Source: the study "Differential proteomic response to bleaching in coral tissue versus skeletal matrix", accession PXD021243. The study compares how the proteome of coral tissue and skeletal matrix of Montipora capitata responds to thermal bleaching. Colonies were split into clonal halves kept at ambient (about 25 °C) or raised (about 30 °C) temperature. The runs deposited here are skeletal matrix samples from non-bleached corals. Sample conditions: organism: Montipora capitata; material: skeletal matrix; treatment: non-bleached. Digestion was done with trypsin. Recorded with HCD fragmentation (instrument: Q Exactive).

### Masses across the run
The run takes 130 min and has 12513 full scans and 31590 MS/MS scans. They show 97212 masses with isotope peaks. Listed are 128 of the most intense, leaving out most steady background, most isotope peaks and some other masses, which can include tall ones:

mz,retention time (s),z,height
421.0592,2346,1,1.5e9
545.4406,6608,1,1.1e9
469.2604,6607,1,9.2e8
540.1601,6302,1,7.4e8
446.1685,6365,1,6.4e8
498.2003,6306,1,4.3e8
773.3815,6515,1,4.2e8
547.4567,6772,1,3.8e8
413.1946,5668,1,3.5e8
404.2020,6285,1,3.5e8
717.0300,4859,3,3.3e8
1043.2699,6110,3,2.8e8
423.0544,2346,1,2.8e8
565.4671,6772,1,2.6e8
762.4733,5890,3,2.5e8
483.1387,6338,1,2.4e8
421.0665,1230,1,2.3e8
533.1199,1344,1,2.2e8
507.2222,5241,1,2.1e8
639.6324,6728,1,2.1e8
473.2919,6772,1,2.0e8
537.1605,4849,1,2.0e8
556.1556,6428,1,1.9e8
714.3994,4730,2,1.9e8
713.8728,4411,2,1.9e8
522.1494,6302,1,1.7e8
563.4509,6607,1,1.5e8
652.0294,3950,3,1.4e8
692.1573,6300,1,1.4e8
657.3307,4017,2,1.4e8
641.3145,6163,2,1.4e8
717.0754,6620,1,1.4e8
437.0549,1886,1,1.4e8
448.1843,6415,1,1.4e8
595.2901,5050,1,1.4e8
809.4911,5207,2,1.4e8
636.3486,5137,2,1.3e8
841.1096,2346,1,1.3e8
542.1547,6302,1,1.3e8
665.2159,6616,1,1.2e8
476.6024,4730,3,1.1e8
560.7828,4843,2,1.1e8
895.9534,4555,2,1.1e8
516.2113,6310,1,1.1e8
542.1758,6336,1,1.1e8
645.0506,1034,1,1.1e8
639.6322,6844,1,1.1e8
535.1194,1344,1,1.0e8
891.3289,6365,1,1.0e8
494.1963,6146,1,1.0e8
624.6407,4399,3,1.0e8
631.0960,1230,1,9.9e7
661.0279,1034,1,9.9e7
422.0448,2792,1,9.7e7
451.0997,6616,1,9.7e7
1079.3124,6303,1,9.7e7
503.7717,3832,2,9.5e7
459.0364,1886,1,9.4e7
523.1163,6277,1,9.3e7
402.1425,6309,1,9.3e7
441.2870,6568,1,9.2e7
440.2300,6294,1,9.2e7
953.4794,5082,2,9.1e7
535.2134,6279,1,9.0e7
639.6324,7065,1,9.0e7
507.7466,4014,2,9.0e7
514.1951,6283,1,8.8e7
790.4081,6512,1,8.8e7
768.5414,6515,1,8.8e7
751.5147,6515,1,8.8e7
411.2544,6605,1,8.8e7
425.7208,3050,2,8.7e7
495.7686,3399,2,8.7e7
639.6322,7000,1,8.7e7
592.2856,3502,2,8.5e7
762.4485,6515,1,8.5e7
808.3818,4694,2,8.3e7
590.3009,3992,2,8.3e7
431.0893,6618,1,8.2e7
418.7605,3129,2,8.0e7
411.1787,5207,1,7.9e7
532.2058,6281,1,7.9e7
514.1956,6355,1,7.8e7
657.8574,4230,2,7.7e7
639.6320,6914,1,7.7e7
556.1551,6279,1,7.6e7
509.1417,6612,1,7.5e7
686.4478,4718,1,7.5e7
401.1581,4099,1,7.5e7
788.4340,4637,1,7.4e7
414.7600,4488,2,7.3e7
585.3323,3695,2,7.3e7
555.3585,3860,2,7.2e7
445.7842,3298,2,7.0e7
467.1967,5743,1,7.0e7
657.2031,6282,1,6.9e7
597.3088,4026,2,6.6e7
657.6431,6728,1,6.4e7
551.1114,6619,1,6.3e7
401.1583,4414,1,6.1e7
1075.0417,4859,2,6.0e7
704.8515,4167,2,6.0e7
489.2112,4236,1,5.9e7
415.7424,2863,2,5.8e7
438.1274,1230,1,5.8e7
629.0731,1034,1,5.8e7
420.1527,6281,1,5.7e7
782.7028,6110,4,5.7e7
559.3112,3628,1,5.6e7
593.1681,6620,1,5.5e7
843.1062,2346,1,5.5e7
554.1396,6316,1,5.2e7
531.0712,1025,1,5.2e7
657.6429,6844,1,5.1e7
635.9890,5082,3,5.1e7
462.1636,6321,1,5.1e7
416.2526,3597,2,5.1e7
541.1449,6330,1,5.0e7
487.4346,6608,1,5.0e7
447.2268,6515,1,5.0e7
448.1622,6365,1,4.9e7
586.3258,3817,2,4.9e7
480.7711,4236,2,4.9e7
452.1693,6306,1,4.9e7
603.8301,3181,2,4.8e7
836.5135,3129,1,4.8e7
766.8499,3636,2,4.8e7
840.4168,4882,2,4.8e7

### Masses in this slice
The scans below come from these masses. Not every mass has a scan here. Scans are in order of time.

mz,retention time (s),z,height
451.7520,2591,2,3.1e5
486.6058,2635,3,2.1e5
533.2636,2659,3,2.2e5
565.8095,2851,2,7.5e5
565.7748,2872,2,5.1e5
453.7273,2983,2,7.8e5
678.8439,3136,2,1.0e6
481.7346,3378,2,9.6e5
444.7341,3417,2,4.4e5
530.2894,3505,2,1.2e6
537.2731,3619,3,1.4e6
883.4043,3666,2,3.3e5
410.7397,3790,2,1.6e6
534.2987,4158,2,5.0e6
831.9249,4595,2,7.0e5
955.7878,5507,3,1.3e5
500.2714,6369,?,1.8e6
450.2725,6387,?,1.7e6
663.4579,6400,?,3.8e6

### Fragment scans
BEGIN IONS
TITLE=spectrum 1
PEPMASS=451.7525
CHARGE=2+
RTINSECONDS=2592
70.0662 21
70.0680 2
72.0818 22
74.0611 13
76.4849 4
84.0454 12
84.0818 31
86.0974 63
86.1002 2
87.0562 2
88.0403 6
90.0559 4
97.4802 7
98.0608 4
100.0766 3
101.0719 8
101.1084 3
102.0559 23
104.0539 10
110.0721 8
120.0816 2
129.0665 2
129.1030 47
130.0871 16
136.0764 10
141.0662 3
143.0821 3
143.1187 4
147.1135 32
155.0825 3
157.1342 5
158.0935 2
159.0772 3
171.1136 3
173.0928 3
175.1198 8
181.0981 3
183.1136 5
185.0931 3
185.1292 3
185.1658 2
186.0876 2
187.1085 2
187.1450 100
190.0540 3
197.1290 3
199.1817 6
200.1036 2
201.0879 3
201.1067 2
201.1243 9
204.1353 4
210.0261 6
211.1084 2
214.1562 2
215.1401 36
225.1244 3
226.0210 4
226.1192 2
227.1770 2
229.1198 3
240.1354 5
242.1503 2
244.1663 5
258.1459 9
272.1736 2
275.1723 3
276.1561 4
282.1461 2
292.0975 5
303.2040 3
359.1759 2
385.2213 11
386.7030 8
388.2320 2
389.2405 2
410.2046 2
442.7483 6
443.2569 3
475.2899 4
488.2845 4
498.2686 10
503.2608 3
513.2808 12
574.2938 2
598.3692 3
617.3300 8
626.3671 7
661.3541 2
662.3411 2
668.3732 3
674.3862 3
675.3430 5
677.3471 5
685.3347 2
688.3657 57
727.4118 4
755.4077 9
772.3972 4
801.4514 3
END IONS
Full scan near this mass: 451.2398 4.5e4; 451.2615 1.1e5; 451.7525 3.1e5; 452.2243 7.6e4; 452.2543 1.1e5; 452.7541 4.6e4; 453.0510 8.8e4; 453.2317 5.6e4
Top candidate: TLAENAGVK 99%
Peak assignments: 147.1135 y1; 303.2040 y3; 488.2845 y5; 617.3300 y6; 688.3657 y7; 801.4514 y8; 215.1401 b2; 129.1030 y1-H2O; 130.0871 y1-NH3; 197.1290 b2-H2O; 74.0611 a1; 187.1450 a2; 442.7483 prec-H2O^2+; 101.0719 int(AG-CO); 129.0665 int(AG); 157.1342 int(LA-CO); 158.0935 int(NA-CO); 173.0928 int(AE-CO); 185.1292 int(LA); 186.0876 int(NA); 201.0879 int(AE); 72.0818 V immonium; 84.0454 E-H2O immonium; 84.0818 K-NH3 immonium; 86.0974 L/I immonium; 87.0562 N immonium; 101.1084 K immonium; 102.0559 E immonium

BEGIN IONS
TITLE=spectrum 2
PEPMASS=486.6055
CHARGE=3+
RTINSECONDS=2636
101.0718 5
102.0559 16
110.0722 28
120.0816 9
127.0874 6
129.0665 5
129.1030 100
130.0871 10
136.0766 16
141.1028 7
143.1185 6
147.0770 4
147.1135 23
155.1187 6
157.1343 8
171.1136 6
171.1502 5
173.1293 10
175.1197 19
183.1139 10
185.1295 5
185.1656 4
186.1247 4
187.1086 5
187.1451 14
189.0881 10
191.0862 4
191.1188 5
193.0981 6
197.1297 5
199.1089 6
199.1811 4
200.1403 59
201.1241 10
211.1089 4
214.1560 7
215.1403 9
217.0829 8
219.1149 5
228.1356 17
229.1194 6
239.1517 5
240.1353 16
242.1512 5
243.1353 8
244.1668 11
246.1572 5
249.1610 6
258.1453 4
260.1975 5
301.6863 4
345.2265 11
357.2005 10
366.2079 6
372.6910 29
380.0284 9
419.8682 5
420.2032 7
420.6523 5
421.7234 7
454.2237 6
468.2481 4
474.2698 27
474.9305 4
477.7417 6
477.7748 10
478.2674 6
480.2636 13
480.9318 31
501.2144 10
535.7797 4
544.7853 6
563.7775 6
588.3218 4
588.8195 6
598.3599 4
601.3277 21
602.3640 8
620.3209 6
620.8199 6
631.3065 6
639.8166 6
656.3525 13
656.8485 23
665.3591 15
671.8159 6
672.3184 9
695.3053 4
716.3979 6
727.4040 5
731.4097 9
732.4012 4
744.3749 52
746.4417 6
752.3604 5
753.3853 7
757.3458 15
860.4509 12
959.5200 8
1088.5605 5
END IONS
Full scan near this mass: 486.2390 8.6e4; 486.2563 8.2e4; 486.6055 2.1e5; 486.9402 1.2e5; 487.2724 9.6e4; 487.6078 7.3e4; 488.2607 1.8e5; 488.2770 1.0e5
Top candidate: KQIEVEEKEVAR 99%
Peak assignments: 175.1197 y1; 246.1572 y2; 345.2265 y3; 474.2698 y4; 602.3640 y5; 301.6863 y5^2+; 731.4097 y6; 366.2079 y6^2+; 860.4509 y7; 959.5200 y8; 480.2636 y8^2+; 1088.5605 y9; 544.7853 y9^2+; 601.3277 y10^2+; 665.3591 y11^2+; 598.3599 b5; 727.4040 b6; 357.2005 y6-H2O^2+; 421.7234 y7-H2O^2+; 535.7797 y9-H2O^2+; 656.3525 y11-H2O^2+; 656.8485 y11-NH3^2+; 239.1517 b2-H2O; 240.1353 b2-NH3; 480.9318 prec-NH3^3+; 101.0718 Q immonium; 102.0559 E immonium

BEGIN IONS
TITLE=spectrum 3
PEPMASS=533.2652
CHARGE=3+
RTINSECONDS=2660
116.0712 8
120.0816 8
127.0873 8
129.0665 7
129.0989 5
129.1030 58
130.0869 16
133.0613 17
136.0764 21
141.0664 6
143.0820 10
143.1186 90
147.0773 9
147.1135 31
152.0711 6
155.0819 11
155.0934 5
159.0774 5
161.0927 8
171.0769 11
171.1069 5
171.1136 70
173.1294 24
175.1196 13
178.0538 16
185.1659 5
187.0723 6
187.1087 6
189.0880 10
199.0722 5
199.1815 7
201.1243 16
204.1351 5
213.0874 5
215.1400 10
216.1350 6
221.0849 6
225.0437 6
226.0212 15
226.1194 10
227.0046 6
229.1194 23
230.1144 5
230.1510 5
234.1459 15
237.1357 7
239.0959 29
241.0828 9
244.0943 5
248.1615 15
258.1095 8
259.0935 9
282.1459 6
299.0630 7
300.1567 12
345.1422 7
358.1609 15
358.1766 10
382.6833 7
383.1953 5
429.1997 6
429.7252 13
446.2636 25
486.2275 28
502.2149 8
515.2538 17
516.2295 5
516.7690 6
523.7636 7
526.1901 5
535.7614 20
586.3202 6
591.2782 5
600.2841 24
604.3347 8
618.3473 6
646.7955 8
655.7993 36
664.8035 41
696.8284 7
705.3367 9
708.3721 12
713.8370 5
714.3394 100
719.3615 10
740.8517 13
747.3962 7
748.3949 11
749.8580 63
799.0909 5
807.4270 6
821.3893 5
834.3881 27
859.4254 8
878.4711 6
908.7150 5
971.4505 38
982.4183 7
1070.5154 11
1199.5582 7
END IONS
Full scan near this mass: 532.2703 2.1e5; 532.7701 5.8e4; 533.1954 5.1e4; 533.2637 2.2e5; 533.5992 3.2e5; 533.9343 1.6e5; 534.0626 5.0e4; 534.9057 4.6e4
Top candidate: VAVEEVHDDGTPTTK 99%
Peak assignments: 147.1135 y1; 248.1615 y2; 446.2636 y4; 604.3347 y6; 719.3615 y7; 834.3881 y8; 971.4505 y9; 486.2275 y9^2+; 1070.5154 y10; 535.7614 y10^2+; 1199.5582 y11; 600.2841 y11^2+; 664.8035 y12^2+; 714.3394 y13^2+; 749.8580 y14^2+; 171.1136 b2; 129.1030 y1-H2O; 130.0869 y1-NH3; 230.1510 y2-H2O; 116.0712 y2-NH3^2+; 586.3202 y6-H2O; 591.2782 y11-H2O^2+; 655.7993 y12-H2O^2+; 705.3367 y13-H2O^2+; 740.8517 y14-H2O^2+; 143.1186 a2; 141.0664 int(GT-H2O); 159.0774 int(GT); 201.1243 int(VE-CO); 229.1194 int(VE); 237.1357 int(VH); 241.0828 int(EE-H2O); 259.0935 int(EE); 282.1459 int(AVE-H2O); 300.1567 int(AVE); 358.1609 int(VEE); 429.1997 int(AVEE)

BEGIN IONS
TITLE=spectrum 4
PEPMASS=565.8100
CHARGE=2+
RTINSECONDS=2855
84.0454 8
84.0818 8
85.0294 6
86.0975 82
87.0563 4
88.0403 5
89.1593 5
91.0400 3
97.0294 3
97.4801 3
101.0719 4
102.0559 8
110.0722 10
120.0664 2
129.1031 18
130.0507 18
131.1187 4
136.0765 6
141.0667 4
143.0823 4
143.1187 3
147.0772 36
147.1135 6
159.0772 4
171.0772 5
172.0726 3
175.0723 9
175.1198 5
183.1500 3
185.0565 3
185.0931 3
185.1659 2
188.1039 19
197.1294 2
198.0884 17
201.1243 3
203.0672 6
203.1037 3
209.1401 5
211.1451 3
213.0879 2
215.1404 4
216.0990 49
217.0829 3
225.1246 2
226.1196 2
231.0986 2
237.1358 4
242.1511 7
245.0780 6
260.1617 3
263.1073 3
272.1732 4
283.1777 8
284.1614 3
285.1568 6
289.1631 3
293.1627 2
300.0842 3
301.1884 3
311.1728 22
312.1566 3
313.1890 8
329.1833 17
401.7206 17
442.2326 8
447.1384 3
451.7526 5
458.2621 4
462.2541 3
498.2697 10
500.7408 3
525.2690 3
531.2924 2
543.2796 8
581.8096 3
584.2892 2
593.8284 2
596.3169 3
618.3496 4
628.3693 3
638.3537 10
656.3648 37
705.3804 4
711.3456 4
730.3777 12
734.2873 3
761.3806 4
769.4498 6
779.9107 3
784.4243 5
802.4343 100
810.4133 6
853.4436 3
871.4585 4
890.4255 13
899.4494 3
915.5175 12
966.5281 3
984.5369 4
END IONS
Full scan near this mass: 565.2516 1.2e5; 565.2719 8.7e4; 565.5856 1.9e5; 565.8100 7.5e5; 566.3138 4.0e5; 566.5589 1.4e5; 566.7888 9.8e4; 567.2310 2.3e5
Top candidate: NTLPSKETIQ 99%
Peak assignments: 147.0772 y1; 260.1617 y2; 618.3496 y5; 705.3804 y6; 802.4343 y7; 401.7206 y7^2+; 915.5175 y8; 458.2621 y8^2+; 216.0990 b2; 329.1833 b3; 871.4585 b8; 984.5369 b9; 130.0507 y1-NH3; 242.1511 y2-H2O; 784.4243 y7-H2O; 198.0884 b2-H2O; 311.1728 b3-H2O; 312.1566 b3-NH3; 853.4436 b8-H2O; 966.5281 b9-H2O; 87.0563 a1; 188.1039 a2; 301.1884 a3; 183.1500 int(LP-CO); 185.0931 int(PS); 197.1294 int(TL-H2O); 203.1037 int(ET-CO); 211.1451 int(LP); 213.0879 int(ET-H2O); 215.1404 int(TL); 231.0986 int(ET); 313.1890 int(PSK); 442.2326 int(PSKE); 543.2796 int(PSKET); 656.3648 int(PSKETI); 84.0454 E-H2O immonium; 84.0818 K-NH3 immonium; 86.0975 L/I immonium; 101.0719 Q immonium; 102.0559 E immonium

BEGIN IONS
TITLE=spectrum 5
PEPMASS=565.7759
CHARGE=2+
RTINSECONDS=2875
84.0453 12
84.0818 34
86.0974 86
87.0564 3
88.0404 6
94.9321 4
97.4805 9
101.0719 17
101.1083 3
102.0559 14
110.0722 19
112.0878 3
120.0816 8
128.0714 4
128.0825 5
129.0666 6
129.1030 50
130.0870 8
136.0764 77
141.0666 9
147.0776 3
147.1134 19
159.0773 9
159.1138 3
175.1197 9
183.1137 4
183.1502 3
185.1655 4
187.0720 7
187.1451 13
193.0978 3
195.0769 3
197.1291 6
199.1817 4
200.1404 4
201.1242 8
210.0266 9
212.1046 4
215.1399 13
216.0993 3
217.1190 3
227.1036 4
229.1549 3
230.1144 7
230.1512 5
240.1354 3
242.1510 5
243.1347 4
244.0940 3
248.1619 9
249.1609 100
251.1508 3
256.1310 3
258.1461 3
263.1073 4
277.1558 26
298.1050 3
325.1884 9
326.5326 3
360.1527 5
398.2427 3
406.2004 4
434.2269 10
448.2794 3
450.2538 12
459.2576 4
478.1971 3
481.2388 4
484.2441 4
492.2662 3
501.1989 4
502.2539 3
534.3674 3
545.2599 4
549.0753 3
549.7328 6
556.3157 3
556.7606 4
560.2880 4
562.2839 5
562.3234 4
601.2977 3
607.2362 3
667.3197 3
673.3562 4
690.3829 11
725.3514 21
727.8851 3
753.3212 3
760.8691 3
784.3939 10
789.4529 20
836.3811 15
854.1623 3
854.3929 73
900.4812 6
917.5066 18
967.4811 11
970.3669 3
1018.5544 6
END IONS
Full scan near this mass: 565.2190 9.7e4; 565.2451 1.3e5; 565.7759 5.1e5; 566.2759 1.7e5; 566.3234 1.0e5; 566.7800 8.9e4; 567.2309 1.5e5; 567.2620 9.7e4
Top candidate: YIEYQGETK 99%
Peak assignments: 147.1134 y1; 248.1619 y2; 434.2269 y4; 562.2839 y5; 725.3514 y6; 854.3929 y7; 967.4811 y8; 484.2441 y8^2+; 277.1558 b2; 406.2004 b3; 129.1030 y1-H2O; 130.0870 y1-NH3; 230.1512 y2-H2O; 545.2599 y5-NH3; 836.3811 y7-H2O; 249.1609 a2; 159.0773 int(GE-CO); 187.0720 int(GE); 215.1399 int(IE-CO); 243.1347 int(IE); 478.1971 int(EYQG); 84.0453 E-H2O immonium; 84.0818 K-NH3 immonium; 86.0974 L/I immonium; 101.0719 Q immonium; 101.1083 K immonium; 102.0559 E immonium; 136.0764 Y immonium

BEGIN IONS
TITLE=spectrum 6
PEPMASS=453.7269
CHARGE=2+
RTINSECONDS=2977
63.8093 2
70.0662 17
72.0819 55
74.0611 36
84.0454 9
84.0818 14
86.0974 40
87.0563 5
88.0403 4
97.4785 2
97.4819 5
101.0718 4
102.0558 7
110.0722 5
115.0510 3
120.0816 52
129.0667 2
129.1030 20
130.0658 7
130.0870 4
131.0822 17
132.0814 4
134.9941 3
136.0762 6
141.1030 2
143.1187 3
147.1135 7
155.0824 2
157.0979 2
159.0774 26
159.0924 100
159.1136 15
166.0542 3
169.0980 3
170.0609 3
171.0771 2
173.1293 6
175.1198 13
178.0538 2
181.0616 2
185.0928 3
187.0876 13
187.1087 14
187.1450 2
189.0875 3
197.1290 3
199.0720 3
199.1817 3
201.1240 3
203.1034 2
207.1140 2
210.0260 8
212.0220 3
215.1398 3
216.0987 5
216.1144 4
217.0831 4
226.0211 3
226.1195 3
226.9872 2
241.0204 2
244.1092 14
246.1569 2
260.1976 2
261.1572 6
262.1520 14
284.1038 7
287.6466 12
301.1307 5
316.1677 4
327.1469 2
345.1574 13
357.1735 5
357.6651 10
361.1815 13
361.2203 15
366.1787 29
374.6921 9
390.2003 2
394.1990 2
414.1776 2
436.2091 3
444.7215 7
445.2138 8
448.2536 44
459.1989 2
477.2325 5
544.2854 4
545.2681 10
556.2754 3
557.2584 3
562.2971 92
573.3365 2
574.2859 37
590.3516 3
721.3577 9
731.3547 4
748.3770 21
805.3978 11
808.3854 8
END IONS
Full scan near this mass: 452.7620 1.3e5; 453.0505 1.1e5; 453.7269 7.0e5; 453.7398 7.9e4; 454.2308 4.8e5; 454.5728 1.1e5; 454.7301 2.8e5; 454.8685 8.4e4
Top candidate: TGWNSVSR 99%
Peak assignments: 175.1198 y1; 262.1520 y2; 361.2203 y3; 448.2536 y4; 562.2971 y5; 748.3770 y6; 374.6921 y6^2+; 805.3978 y7; 159.0774 b2; 345.1574 b3; 459.1989 b4; 216.1144 y4-NH3^2+; 544.2854 y5-H2O; 545.2681 y5-NH3; 731.3547 y6-NH3; 366.1787 y6-NH3^2+; 394.1990 y7-H2O^2+; 327.1469 b3-H2O; 74.0611 a1; 131.0822 a2; 444.7215 prec-H2O^2+; 445.2138 prec-NH3^2+; 159.1136 int(SV-CO); 169.0980 int(SV-H2O); 187.1087 int(SV); 244.1092 int(GW); 301.1307 int(WN); 72.0819 V immonium; 87.0563 N immonium; 159.0924 W immonium

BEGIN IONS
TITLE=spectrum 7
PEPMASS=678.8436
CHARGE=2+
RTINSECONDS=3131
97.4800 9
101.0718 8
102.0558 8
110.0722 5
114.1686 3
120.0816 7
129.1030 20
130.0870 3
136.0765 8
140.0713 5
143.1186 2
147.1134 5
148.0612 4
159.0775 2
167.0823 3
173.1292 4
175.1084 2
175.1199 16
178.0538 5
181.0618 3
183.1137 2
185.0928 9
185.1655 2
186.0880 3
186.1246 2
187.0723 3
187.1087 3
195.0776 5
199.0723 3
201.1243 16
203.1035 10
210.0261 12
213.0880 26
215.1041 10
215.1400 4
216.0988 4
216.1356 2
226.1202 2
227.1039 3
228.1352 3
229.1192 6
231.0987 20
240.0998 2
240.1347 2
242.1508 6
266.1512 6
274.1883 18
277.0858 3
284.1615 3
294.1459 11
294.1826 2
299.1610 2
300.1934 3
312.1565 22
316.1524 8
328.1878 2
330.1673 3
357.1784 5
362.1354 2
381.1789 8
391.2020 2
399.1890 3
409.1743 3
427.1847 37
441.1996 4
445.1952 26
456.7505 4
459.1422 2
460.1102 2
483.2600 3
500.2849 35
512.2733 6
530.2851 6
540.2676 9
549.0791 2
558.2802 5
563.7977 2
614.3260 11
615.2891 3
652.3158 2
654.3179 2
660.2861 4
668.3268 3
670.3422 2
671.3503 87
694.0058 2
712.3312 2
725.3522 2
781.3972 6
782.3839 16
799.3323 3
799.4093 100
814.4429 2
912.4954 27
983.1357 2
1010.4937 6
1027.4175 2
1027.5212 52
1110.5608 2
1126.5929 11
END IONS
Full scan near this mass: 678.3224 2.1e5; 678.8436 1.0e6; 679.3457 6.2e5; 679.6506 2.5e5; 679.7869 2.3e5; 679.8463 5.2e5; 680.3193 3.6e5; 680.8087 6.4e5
Top candidate: ETVDIQGNPEVR 99%
Peak assignments: 175.1199 y1; 274.1883 y2; 500.2849 y4; 614.3260 y5; 671.3503 y6; 799.4093 y7; 912.4954 y8; 456.7505 y8^2+; 1027.5212 y9; 1126.5929 y10; 563.7977 y10^2+; 231.0987 b2; 330.1673 b3; 445.1952 b4; 558.2802 b5; 483.2600 y4-NH3; 654.3179 y6-NH3; 781.3972 y7-H2O; 782.3839 y7-NH3; 391.2020 y7-H2O^2+; 1010.4937 y9-NH3; 213.0880 b2-H2O; 312.1565 b3-H2O; 427.1847 b4-H2O; 540.2676 b5-H2O; 668.3268 b6-H2O; 725.3522 b7-H2O; 102.0558 a1; 203.1035 a2; 530.2851 a5; 173.1292 int(TV-CO); 183.1137 int(TV-H2O); 186.0880 int(QG); 187.1087 int(VD-CO); 201.1243 int(TV); 215.1041 int(VD); 227.1039 int(PE); 229.1192 int(DI); 242.1508 int(IQ); 316.1524 int(TVD); 328.1878 int(VDI); 357.1784 int(DIQ); 101.0718 Q immonium

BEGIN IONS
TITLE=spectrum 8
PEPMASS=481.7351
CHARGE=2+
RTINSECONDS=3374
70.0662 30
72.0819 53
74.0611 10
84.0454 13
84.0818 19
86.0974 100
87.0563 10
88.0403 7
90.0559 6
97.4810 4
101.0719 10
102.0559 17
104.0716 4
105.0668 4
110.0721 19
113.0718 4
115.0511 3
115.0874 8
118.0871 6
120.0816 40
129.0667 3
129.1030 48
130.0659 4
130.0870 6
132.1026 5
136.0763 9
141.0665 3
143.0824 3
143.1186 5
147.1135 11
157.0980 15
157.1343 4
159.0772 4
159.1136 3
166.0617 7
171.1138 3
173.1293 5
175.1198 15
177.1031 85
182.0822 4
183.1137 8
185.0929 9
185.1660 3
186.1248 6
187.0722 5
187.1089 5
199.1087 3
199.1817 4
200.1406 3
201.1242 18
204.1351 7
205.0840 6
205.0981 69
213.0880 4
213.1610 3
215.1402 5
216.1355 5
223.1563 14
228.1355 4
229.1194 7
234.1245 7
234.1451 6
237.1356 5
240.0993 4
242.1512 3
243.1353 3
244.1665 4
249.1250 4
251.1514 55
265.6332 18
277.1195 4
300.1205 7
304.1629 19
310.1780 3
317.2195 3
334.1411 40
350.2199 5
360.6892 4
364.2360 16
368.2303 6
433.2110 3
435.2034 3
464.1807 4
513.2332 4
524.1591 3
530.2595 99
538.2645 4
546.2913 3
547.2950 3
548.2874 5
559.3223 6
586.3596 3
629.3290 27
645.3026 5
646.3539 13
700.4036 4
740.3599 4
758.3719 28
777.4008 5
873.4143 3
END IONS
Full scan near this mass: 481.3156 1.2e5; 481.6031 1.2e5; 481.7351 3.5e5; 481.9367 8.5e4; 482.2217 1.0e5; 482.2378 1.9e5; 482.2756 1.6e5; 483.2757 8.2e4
Top candidate: GFEVPEER 98%
Peak assignments: 175.1198 y1; 304.1629 y2; 265.6332 y4^2+; 629.3290 y5; 758.3719 y6; 205.0981 b2; 334.1411 b3; 433.2110 b4; 530.2595 b5; 513.2332 y4-NH3; 740.3599 y6-H2O; 177.1031 a2; 201.1242 int(EV-CO); 229.1194 int(EV); 249.1250 int(FE-CO); 277.1195 int(FE); 70.0662 P immonium; 72.0819 V immonium; 84.0454 E-H2O immonium; 102.0559 E immonium; 120.0816 F immonium

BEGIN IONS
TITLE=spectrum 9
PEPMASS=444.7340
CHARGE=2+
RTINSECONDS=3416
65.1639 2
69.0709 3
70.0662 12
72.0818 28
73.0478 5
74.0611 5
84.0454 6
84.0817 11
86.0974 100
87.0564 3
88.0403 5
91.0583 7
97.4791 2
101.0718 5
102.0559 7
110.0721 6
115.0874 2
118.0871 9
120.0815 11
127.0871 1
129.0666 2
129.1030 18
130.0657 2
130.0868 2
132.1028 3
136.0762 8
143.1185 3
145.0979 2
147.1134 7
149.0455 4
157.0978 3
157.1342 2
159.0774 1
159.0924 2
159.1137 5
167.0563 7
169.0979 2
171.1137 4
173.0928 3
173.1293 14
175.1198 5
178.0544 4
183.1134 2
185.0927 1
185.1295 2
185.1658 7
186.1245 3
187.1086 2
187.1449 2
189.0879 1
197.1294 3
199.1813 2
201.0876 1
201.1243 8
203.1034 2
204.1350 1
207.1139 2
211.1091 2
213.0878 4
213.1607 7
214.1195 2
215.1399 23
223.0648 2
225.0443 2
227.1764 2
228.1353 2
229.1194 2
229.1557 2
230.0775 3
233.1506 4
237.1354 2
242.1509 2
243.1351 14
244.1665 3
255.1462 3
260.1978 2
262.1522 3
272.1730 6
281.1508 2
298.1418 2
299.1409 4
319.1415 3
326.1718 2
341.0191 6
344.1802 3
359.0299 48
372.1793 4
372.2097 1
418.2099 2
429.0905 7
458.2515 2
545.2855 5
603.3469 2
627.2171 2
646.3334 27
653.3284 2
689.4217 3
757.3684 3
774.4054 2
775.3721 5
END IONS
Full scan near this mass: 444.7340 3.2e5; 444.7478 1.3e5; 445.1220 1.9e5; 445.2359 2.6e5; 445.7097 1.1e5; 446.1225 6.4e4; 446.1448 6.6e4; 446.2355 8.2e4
Top candidate: IETSWPR 99%
Peak assignments: 175.1198 y1; 272.1730 y2; 458.2515 y3; 545.2855 y4; 646.3334 y5; 775.3721 y6; 243.1351 b2; 344.1802 b3; 255.1462 y2-NH3; 757.3684 y6-H2O; 326.1718 b3-H2O; 215.1399 a2; 70.0662 P immonium; 74.0611 T immonium; 84.0454 E-H2O immonium; 86.0974 L/I immonium; 102.0559 E immonium; 159.0924 W immonium

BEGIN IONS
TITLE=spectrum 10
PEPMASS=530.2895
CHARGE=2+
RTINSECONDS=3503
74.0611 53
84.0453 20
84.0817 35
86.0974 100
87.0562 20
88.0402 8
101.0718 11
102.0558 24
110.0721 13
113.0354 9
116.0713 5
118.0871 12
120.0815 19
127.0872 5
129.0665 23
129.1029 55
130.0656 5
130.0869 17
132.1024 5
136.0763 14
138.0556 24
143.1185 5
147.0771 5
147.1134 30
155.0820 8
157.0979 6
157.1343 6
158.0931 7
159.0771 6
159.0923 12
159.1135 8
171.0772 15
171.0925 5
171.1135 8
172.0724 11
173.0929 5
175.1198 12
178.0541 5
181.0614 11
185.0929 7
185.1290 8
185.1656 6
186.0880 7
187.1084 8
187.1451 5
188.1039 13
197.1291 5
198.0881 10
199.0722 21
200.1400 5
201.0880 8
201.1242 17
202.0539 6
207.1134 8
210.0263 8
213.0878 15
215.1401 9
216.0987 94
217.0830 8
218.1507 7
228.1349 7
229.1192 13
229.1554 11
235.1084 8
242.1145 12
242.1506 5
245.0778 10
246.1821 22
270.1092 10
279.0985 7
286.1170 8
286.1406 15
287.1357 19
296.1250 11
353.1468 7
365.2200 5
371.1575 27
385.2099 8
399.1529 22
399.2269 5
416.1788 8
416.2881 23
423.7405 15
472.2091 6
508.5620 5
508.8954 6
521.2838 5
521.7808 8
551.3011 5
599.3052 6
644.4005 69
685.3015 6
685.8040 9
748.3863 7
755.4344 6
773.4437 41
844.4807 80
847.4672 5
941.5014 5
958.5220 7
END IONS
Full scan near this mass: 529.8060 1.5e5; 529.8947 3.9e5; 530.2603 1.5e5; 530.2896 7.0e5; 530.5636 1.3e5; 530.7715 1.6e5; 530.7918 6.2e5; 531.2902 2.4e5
Top candidate: TNAEIDGLVK 99%
Peak assignments: 147.1134 y1; 246.1821 y2; 416.2881 y4; 644.4005 y6; 773.4437 y7; 844.4807 y8; 958.5220 y9; 216.0987 b2; 287.1357 b3; 416.1788 b4; 129.1029 y1-H2O; 130.0869 y1-NH3; 229.1554 y2-NH3; 755.4344 y7-H2O; 941.5014 y9-NH3; 198.0881 b2-H2O; 199.0722 b2-NH3; 270.1092 b3-NH3; 399.1529 b4-NH3; 74.0611 a1; 188.1039 a2; 521.2838 prec-H2O^2+; 521.7808 prec-NH3^2+; 143.1185 int(GL-CO); 158.0931 int(NA-CO); 171.1135 int(GL); 173.0929 int(AE-CO); 186.0880 int(NA); 201.0880 int(AE); 201.1242 int(ID-CO); 229.1192 int(ID); 286.1406 int(IDG); 385.2099 int(DGLV); 399.2269 int(IDGL); 84.0453 E-H2O immonium; 84.0817 K-NH3 immonium; 86.0974 L/I immonium; 87.0562 N immonium; 88.0402 D immonium; 102.0558 E immonium

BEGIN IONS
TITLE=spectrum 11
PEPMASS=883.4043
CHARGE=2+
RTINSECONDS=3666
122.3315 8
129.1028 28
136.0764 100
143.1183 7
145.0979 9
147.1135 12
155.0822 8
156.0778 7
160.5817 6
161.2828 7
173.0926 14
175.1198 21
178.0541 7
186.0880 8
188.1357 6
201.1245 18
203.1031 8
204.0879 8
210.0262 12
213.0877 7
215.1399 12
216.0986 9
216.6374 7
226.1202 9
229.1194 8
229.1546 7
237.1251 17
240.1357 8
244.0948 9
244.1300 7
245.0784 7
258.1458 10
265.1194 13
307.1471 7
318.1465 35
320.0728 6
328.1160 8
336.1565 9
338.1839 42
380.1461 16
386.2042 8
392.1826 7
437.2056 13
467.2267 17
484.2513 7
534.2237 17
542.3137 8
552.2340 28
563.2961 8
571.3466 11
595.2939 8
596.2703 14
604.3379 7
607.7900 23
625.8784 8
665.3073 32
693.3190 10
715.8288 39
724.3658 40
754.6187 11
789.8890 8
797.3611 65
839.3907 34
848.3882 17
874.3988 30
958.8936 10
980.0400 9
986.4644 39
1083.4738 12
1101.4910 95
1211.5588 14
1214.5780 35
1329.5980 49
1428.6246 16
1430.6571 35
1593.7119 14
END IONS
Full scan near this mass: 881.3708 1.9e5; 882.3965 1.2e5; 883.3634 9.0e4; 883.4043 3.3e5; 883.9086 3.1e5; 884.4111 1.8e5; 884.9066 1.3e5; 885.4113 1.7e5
Top candidate: ATYTDIDFDKEEYR 99%
Peak assignments: 175.1198 y1; 338.1839 y2; 467.2267 y3; 596.2703 y4; 724.3658 y5; 839.3907 y6; 986.4644 y7; 1101.4910 y8; 1214.5780 y9; 607.7900 y9^2+; 1329.5980 y10; 1430.6571 y11; 715.8288 y11^2+; 1593.7119 y12; 797.3611 y12^2+; 173.0926 b2; 336.1565 b3; 437.2056 b4; 552.2340 b5; 1428.6246 b12; 1083.4738 y8-H2O; 155.0822 b2-H2O; 318.1465 b3-H2O; 534.2237 b5-H2O; 145.0979 a2; 874.3988 prec-H2O^2+; 201.1245 int(DI-CO); 229.1194 int(DI); 237.1251 int(TY-CO); 240.1357 int(KE-H2O); 244.1300 int(DK); 258.1458 int(KE); 265.1194 int(TY); 380.1461 int(YTD); 136.0764 Y immonium

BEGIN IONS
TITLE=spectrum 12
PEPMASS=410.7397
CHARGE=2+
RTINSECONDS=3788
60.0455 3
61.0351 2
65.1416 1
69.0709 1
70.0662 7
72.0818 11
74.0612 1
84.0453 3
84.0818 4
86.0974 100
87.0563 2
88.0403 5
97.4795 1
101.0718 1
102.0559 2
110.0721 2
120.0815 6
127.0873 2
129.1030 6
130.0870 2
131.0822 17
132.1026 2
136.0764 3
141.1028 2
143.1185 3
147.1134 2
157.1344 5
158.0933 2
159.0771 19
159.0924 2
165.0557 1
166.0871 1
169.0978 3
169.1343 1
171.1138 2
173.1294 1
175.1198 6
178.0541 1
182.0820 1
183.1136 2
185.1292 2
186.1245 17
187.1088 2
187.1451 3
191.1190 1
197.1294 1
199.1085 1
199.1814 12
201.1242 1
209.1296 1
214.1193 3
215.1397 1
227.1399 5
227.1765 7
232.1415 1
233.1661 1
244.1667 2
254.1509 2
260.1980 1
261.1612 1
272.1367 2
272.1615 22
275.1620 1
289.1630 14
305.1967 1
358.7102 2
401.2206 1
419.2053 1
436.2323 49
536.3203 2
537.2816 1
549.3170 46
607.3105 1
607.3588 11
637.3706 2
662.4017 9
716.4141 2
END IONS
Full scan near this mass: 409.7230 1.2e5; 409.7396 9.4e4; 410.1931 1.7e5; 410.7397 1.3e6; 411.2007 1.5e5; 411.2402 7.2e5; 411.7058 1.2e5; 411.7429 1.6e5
Top candidate: SAILFGGR 99%
Peak assignments: 175.1198 y1; 232.1415 y2; 289.1630 y3; 436.2323 y4; 549.3170 y5; 275.1620 y5^2+; 662.4017 y6; 159.0771 b2; 272.1615 b3; 158.0933 y1-NH3; 272.1367 y3-NH3; 419.2053 y4-NH3; 716.4141 y7-NH3; 358.7102 y7-NH3^2+; 254.1509 b3-H2O; 60.0455 a1; 131.0822 a2; 244.1667 a3; 157.1344 int(AI-CO); 185.1292 int(AI); 199.1814 int(IL-CO); 227.1765 int(IL); 233.1661 int(LF-CO); 261.1612 int(LF); 86.0974 L/I immonium; 120.0815 F immonium

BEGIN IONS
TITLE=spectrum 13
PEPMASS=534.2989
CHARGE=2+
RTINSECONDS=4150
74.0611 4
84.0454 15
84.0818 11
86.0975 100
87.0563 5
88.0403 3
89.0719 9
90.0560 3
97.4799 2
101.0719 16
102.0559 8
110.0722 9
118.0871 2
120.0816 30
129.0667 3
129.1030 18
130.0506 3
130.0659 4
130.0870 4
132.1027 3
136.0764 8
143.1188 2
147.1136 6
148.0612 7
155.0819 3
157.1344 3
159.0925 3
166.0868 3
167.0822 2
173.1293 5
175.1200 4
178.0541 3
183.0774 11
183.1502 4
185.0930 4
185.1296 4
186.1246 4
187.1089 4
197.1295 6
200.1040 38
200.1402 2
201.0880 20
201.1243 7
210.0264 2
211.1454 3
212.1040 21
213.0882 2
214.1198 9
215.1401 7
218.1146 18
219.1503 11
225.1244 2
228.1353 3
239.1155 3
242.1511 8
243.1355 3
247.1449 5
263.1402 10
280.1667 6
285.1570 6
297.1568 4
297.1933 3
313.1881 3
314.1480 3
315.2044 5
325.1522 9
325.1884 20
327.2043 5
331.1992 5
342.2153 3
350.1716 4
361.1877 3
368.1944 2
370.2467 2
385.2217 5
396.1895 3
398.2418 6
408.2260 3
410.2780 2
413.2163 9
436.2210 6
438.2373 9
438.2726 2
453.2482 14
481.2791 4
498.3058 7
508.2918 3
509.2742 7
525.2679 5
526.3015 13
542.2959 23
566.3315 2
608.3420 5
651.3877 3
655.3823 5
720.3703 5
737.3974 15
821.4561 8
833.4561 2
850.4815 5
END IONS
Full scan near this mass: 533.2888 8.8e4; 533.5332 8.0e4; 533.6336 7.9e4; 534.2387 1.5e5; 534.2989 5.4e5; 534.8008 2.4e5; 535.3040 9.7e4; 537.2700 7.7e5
Top candidate: AQGGVLPNIQA 99%
Peak assignments: 90.0560 y1; 218.1146 y2; 331.1992 y3; 542.2959 y5; 655.3823 y6; 200.1040 b2; 314.1480 b4; 413.2163 b5; 526.3015 b6; 737.3974 b8; 850.4815 b9; 201.0880 y2-NH3; 313.1881 y3-H2O; 525.2679 y5-NH3; 183.0774 b2-NH3; 239.1155 b3-H2O; 396.1895 b5-NH3; 508.2918 b6-H2O; 509.2742 b6-NH3; 720.3703 b8-NH3; 833.4561 b9-NH3; 385.2217 a5; 498.3058 a6; 214.1198 int(GGV); 325.1884 int(LPN); 327.2043 int(GGVL); 438.2726 int(LPNI); 453.2482 int(PNIQ); 84.0454 Q-NH3 immonium; 86.0975 L/I immonium; 87.0563 N immonium; 101.0719 Q immonium

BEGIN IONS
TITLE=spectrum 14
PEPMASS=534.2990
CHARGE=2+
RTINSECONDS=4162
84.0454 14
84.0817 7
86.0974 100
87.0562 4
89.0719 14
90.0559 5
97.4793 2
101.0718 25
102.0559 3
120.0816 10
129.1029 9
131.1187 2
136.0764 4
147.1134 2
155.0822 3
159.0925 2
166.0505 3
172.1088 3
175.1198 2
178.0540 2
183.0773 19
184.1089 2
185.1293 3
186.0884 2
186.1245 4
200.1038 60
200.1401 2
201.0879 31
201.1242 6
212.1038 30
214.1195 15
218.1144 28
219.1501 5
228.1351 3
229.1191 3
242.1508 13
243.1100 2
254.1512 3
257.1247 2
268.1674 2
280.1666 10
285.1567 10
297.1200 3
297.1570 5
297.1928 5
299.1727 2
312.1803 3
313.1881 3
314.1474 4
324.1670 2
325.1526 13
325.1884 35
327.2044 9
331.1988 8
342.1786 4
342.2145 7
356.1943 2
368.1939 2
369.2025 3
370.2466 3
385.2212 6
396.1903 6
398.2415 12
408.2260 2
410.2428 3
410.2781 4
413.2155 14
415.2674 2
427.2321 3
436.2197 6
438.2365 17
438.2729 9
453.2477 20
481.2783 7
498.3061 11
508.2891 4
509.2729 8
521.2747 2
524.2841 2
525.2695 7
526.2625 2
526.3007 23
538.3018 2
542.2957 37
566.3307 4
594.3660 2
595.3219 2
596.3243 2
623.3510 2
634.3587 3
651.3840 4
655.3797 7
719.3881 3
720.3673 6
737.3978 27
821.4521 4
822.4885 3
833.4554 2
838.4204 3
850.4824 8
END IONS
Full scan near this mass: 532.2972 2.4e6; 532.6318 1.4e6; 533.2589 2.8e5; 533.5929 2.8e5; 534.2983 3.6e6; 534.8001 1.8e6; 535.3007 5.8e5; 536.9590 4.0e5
The same precursor as scan 13 and at about the same time. The peaks in common include scan 13's b6, b8, b9, y1, y2, y3, y5 and y6.
Top candidate: AQGGVLPNIQA 99%
Peak assignments: 90.0559 y1; 218.1144 y2; 331.1988 y3; 542.2957 y5; 655.3797 y6; 200.1038 b2; 257.1247 b3; 314.1474 b4; 413.2155 b5; 526.3007 b6; 623.3510 b7; 737.3978 b8; 850.4824 b9; 201.0879 y2-NH3; 313.1881 y3-H2O; 427.2321 y4-H2O; 525.2695 y5-NH3; 183.0773 b2-NH3; 297.1200 b4-NH3; 396.1903 b5-NH3; 508.2891 b6-H2O; 509.2729 b6-NH3; 719.3881 b8-H2O; 720.3673 b8-NH3; 833.4554 b9-NH3; 172.1088 a2; 385.2212 a5; 498.3061 a6; 822.4885 a9; 184.1089 int(PN-CO); 186.0884 int(QG); 200.1401 int(NI-CO); 212.1038 int(PN); 214.1195 int(GGV); 228.1351 int(NI); 242.1508 int(IQ); 243.1100 int(QGG); 325.1884 int(LPN); 327.2044 int(GGVL); 342.1786 int(QGGV); 356.1943 int(NIQ); 438.2729 int(LPNI); 453.2477 int(PNIQ); 84.0454 Q-NH3 immonium; 86.0974 L/I immonium; 87.0562 N immonium; 101.0718 Q immonium

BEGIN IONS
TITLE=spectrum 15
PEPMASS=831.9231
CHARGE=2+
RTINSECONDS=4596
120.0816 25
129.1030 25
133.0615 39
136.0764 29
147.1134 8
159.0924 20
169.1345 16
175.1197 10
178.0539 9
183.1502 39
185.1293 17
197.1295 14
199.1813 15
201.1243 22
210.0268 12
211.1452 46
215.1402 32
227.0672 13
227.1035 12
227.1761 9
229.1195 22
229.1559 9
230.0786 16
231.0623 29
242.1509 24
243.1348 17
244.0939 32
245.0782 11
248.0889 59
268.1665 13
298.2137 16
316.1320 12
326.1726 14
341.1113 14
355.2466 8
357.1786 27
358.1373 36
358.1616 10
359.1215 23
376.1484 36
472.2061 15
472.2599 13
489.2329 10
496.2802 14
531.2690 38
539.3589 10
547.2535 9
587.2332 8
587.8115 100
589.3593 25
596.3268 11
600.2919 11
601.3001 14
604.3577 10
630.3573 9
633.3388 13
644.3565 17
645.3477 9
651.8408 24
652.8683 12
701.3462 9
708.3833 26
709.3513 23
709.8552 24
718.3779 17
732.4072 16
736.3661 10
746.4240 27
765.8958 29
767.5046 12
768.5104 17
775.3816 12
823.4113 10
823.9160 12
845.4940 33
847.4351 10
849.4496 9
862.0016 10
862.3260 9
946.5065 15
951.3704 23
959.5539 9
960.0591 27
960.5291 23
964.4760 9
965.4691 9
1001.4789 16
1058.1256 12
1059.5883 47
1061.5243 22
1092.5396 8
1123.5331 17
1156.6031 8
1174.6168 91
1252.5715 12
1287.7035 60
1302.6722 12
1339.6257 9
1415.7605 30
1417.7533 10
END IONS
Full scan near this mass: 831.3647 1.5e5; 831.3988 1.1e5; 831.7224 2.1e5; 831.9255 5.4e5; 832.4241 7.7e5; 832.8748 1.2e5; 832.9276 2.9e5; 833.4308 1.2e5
Top candidate: IPIDGLHVDVDLQDN 98%
Peak assignments: 133.0615 y1; 248.0889 y2; 376.1484 y3; 489.2329 y4; 1339.6257 y12; 775.3816 y14^2+; 211.1452 b2; 496.2802 b5; 746.4240 b7; 845.4940 b8; 960.5291 b9; 1059.5883 b10; 1174.6168 b11; 587.8115 b11^2+; 1287.7035 b12; 644.3565 b12^2+; 1415.7605 b13; 708.3833 b13^2+; 765.8958 b14^2+; 230.0786 y2-H2O; 231.0623 y2-NH3; 358.1373 y3-H2O; 359.1215 y3-NH3; 472.2061 y4-NH3; 587.2332 y5-NH3; 1156.6031 b11-H2O; 183.1502 a2; 823.4113 prec-NH3^2+; 201.1243 int(ID-CO); 229.1195 int(ID); 242.1509 int(LQ); 244.0939 int(QD); 326.1726 int(PID); 357.1786 int(DLQ); 633.3388 int(PIDGLH); 823.9160 prec-NH3^2+ 13C

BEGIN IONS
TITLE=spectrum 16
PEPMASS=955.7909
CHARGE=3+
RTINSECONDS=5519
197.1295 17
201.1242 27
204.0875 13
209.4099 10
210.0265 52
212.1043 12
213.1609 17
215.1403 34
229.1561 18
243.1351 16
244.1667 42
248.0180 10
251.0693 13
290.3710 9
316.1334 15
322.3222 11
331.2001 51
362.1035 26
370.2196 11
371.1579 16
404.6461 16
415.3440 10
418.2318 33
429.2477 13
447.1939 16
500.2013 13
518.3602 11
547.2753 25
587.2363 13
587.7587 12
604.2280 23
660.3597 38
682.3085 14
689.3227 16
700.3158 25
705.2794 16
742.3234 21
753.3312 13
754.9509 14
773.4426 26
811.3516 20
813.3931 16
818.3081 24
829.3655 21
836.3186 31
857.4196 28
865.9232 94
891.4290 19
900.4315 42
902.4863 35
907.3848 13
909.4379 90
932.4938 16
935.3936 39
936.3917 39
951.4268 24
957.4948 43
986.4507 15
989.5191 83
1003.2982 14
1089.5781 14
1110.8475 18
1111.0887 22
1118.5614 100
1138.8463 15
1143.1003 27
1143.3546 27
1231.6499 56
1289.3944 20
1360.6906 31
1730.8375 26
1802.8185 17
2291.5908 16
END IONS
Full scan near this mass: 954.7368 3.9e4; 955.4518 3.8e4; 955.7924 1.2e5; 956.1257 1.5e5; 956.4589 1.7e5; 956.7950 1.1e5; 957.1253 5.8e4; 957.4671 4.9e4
Top candidate: IDDLETM(+15.99)VISPDGTELDSEIIETSPK at M+2 80%
Peak assignments: 244.1667 y2; 331.2001 y3; 1118.5614 y10; 1231.6499 y11; 1360.6906 y12; 1730.8375 y16; 865.9232 y16^2+; 909.4379 y17^2+; 900.4315 y17-H2O^2+; 201.1242 a2; 371.1579 int(PDGT); 500.2013 int(PDGTE)

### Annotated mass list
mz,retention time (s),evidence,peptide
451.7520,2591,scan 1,TLAENAGVK
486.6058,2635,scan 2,KQIEVEEKEVAR
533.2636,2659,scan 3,VAVEEVHDDGTPTTK
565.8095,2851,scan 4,NTLPSKETIQ
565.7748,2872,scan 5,YIEYQGETK
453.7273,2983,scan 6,TGWNSVSR
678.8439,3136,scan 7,ETVDIQGNPEVR
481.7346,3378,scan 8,GFEVPEER
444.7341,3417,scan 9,IETSWPR
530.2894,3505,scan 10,TNAEIDGLVK
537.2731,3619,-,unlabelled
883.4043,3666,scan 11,ATYTDIDFDKEEYR
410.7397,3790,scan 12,SAILFGGR
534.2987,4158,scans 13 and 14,AQGGVLPNIQA
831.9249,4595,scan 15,IPIDGLHVDVDLQDN
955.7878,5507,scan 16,IDDLETM(+15.99)VISPDGTELDSEIIETSPK at M+2 (uncertain)
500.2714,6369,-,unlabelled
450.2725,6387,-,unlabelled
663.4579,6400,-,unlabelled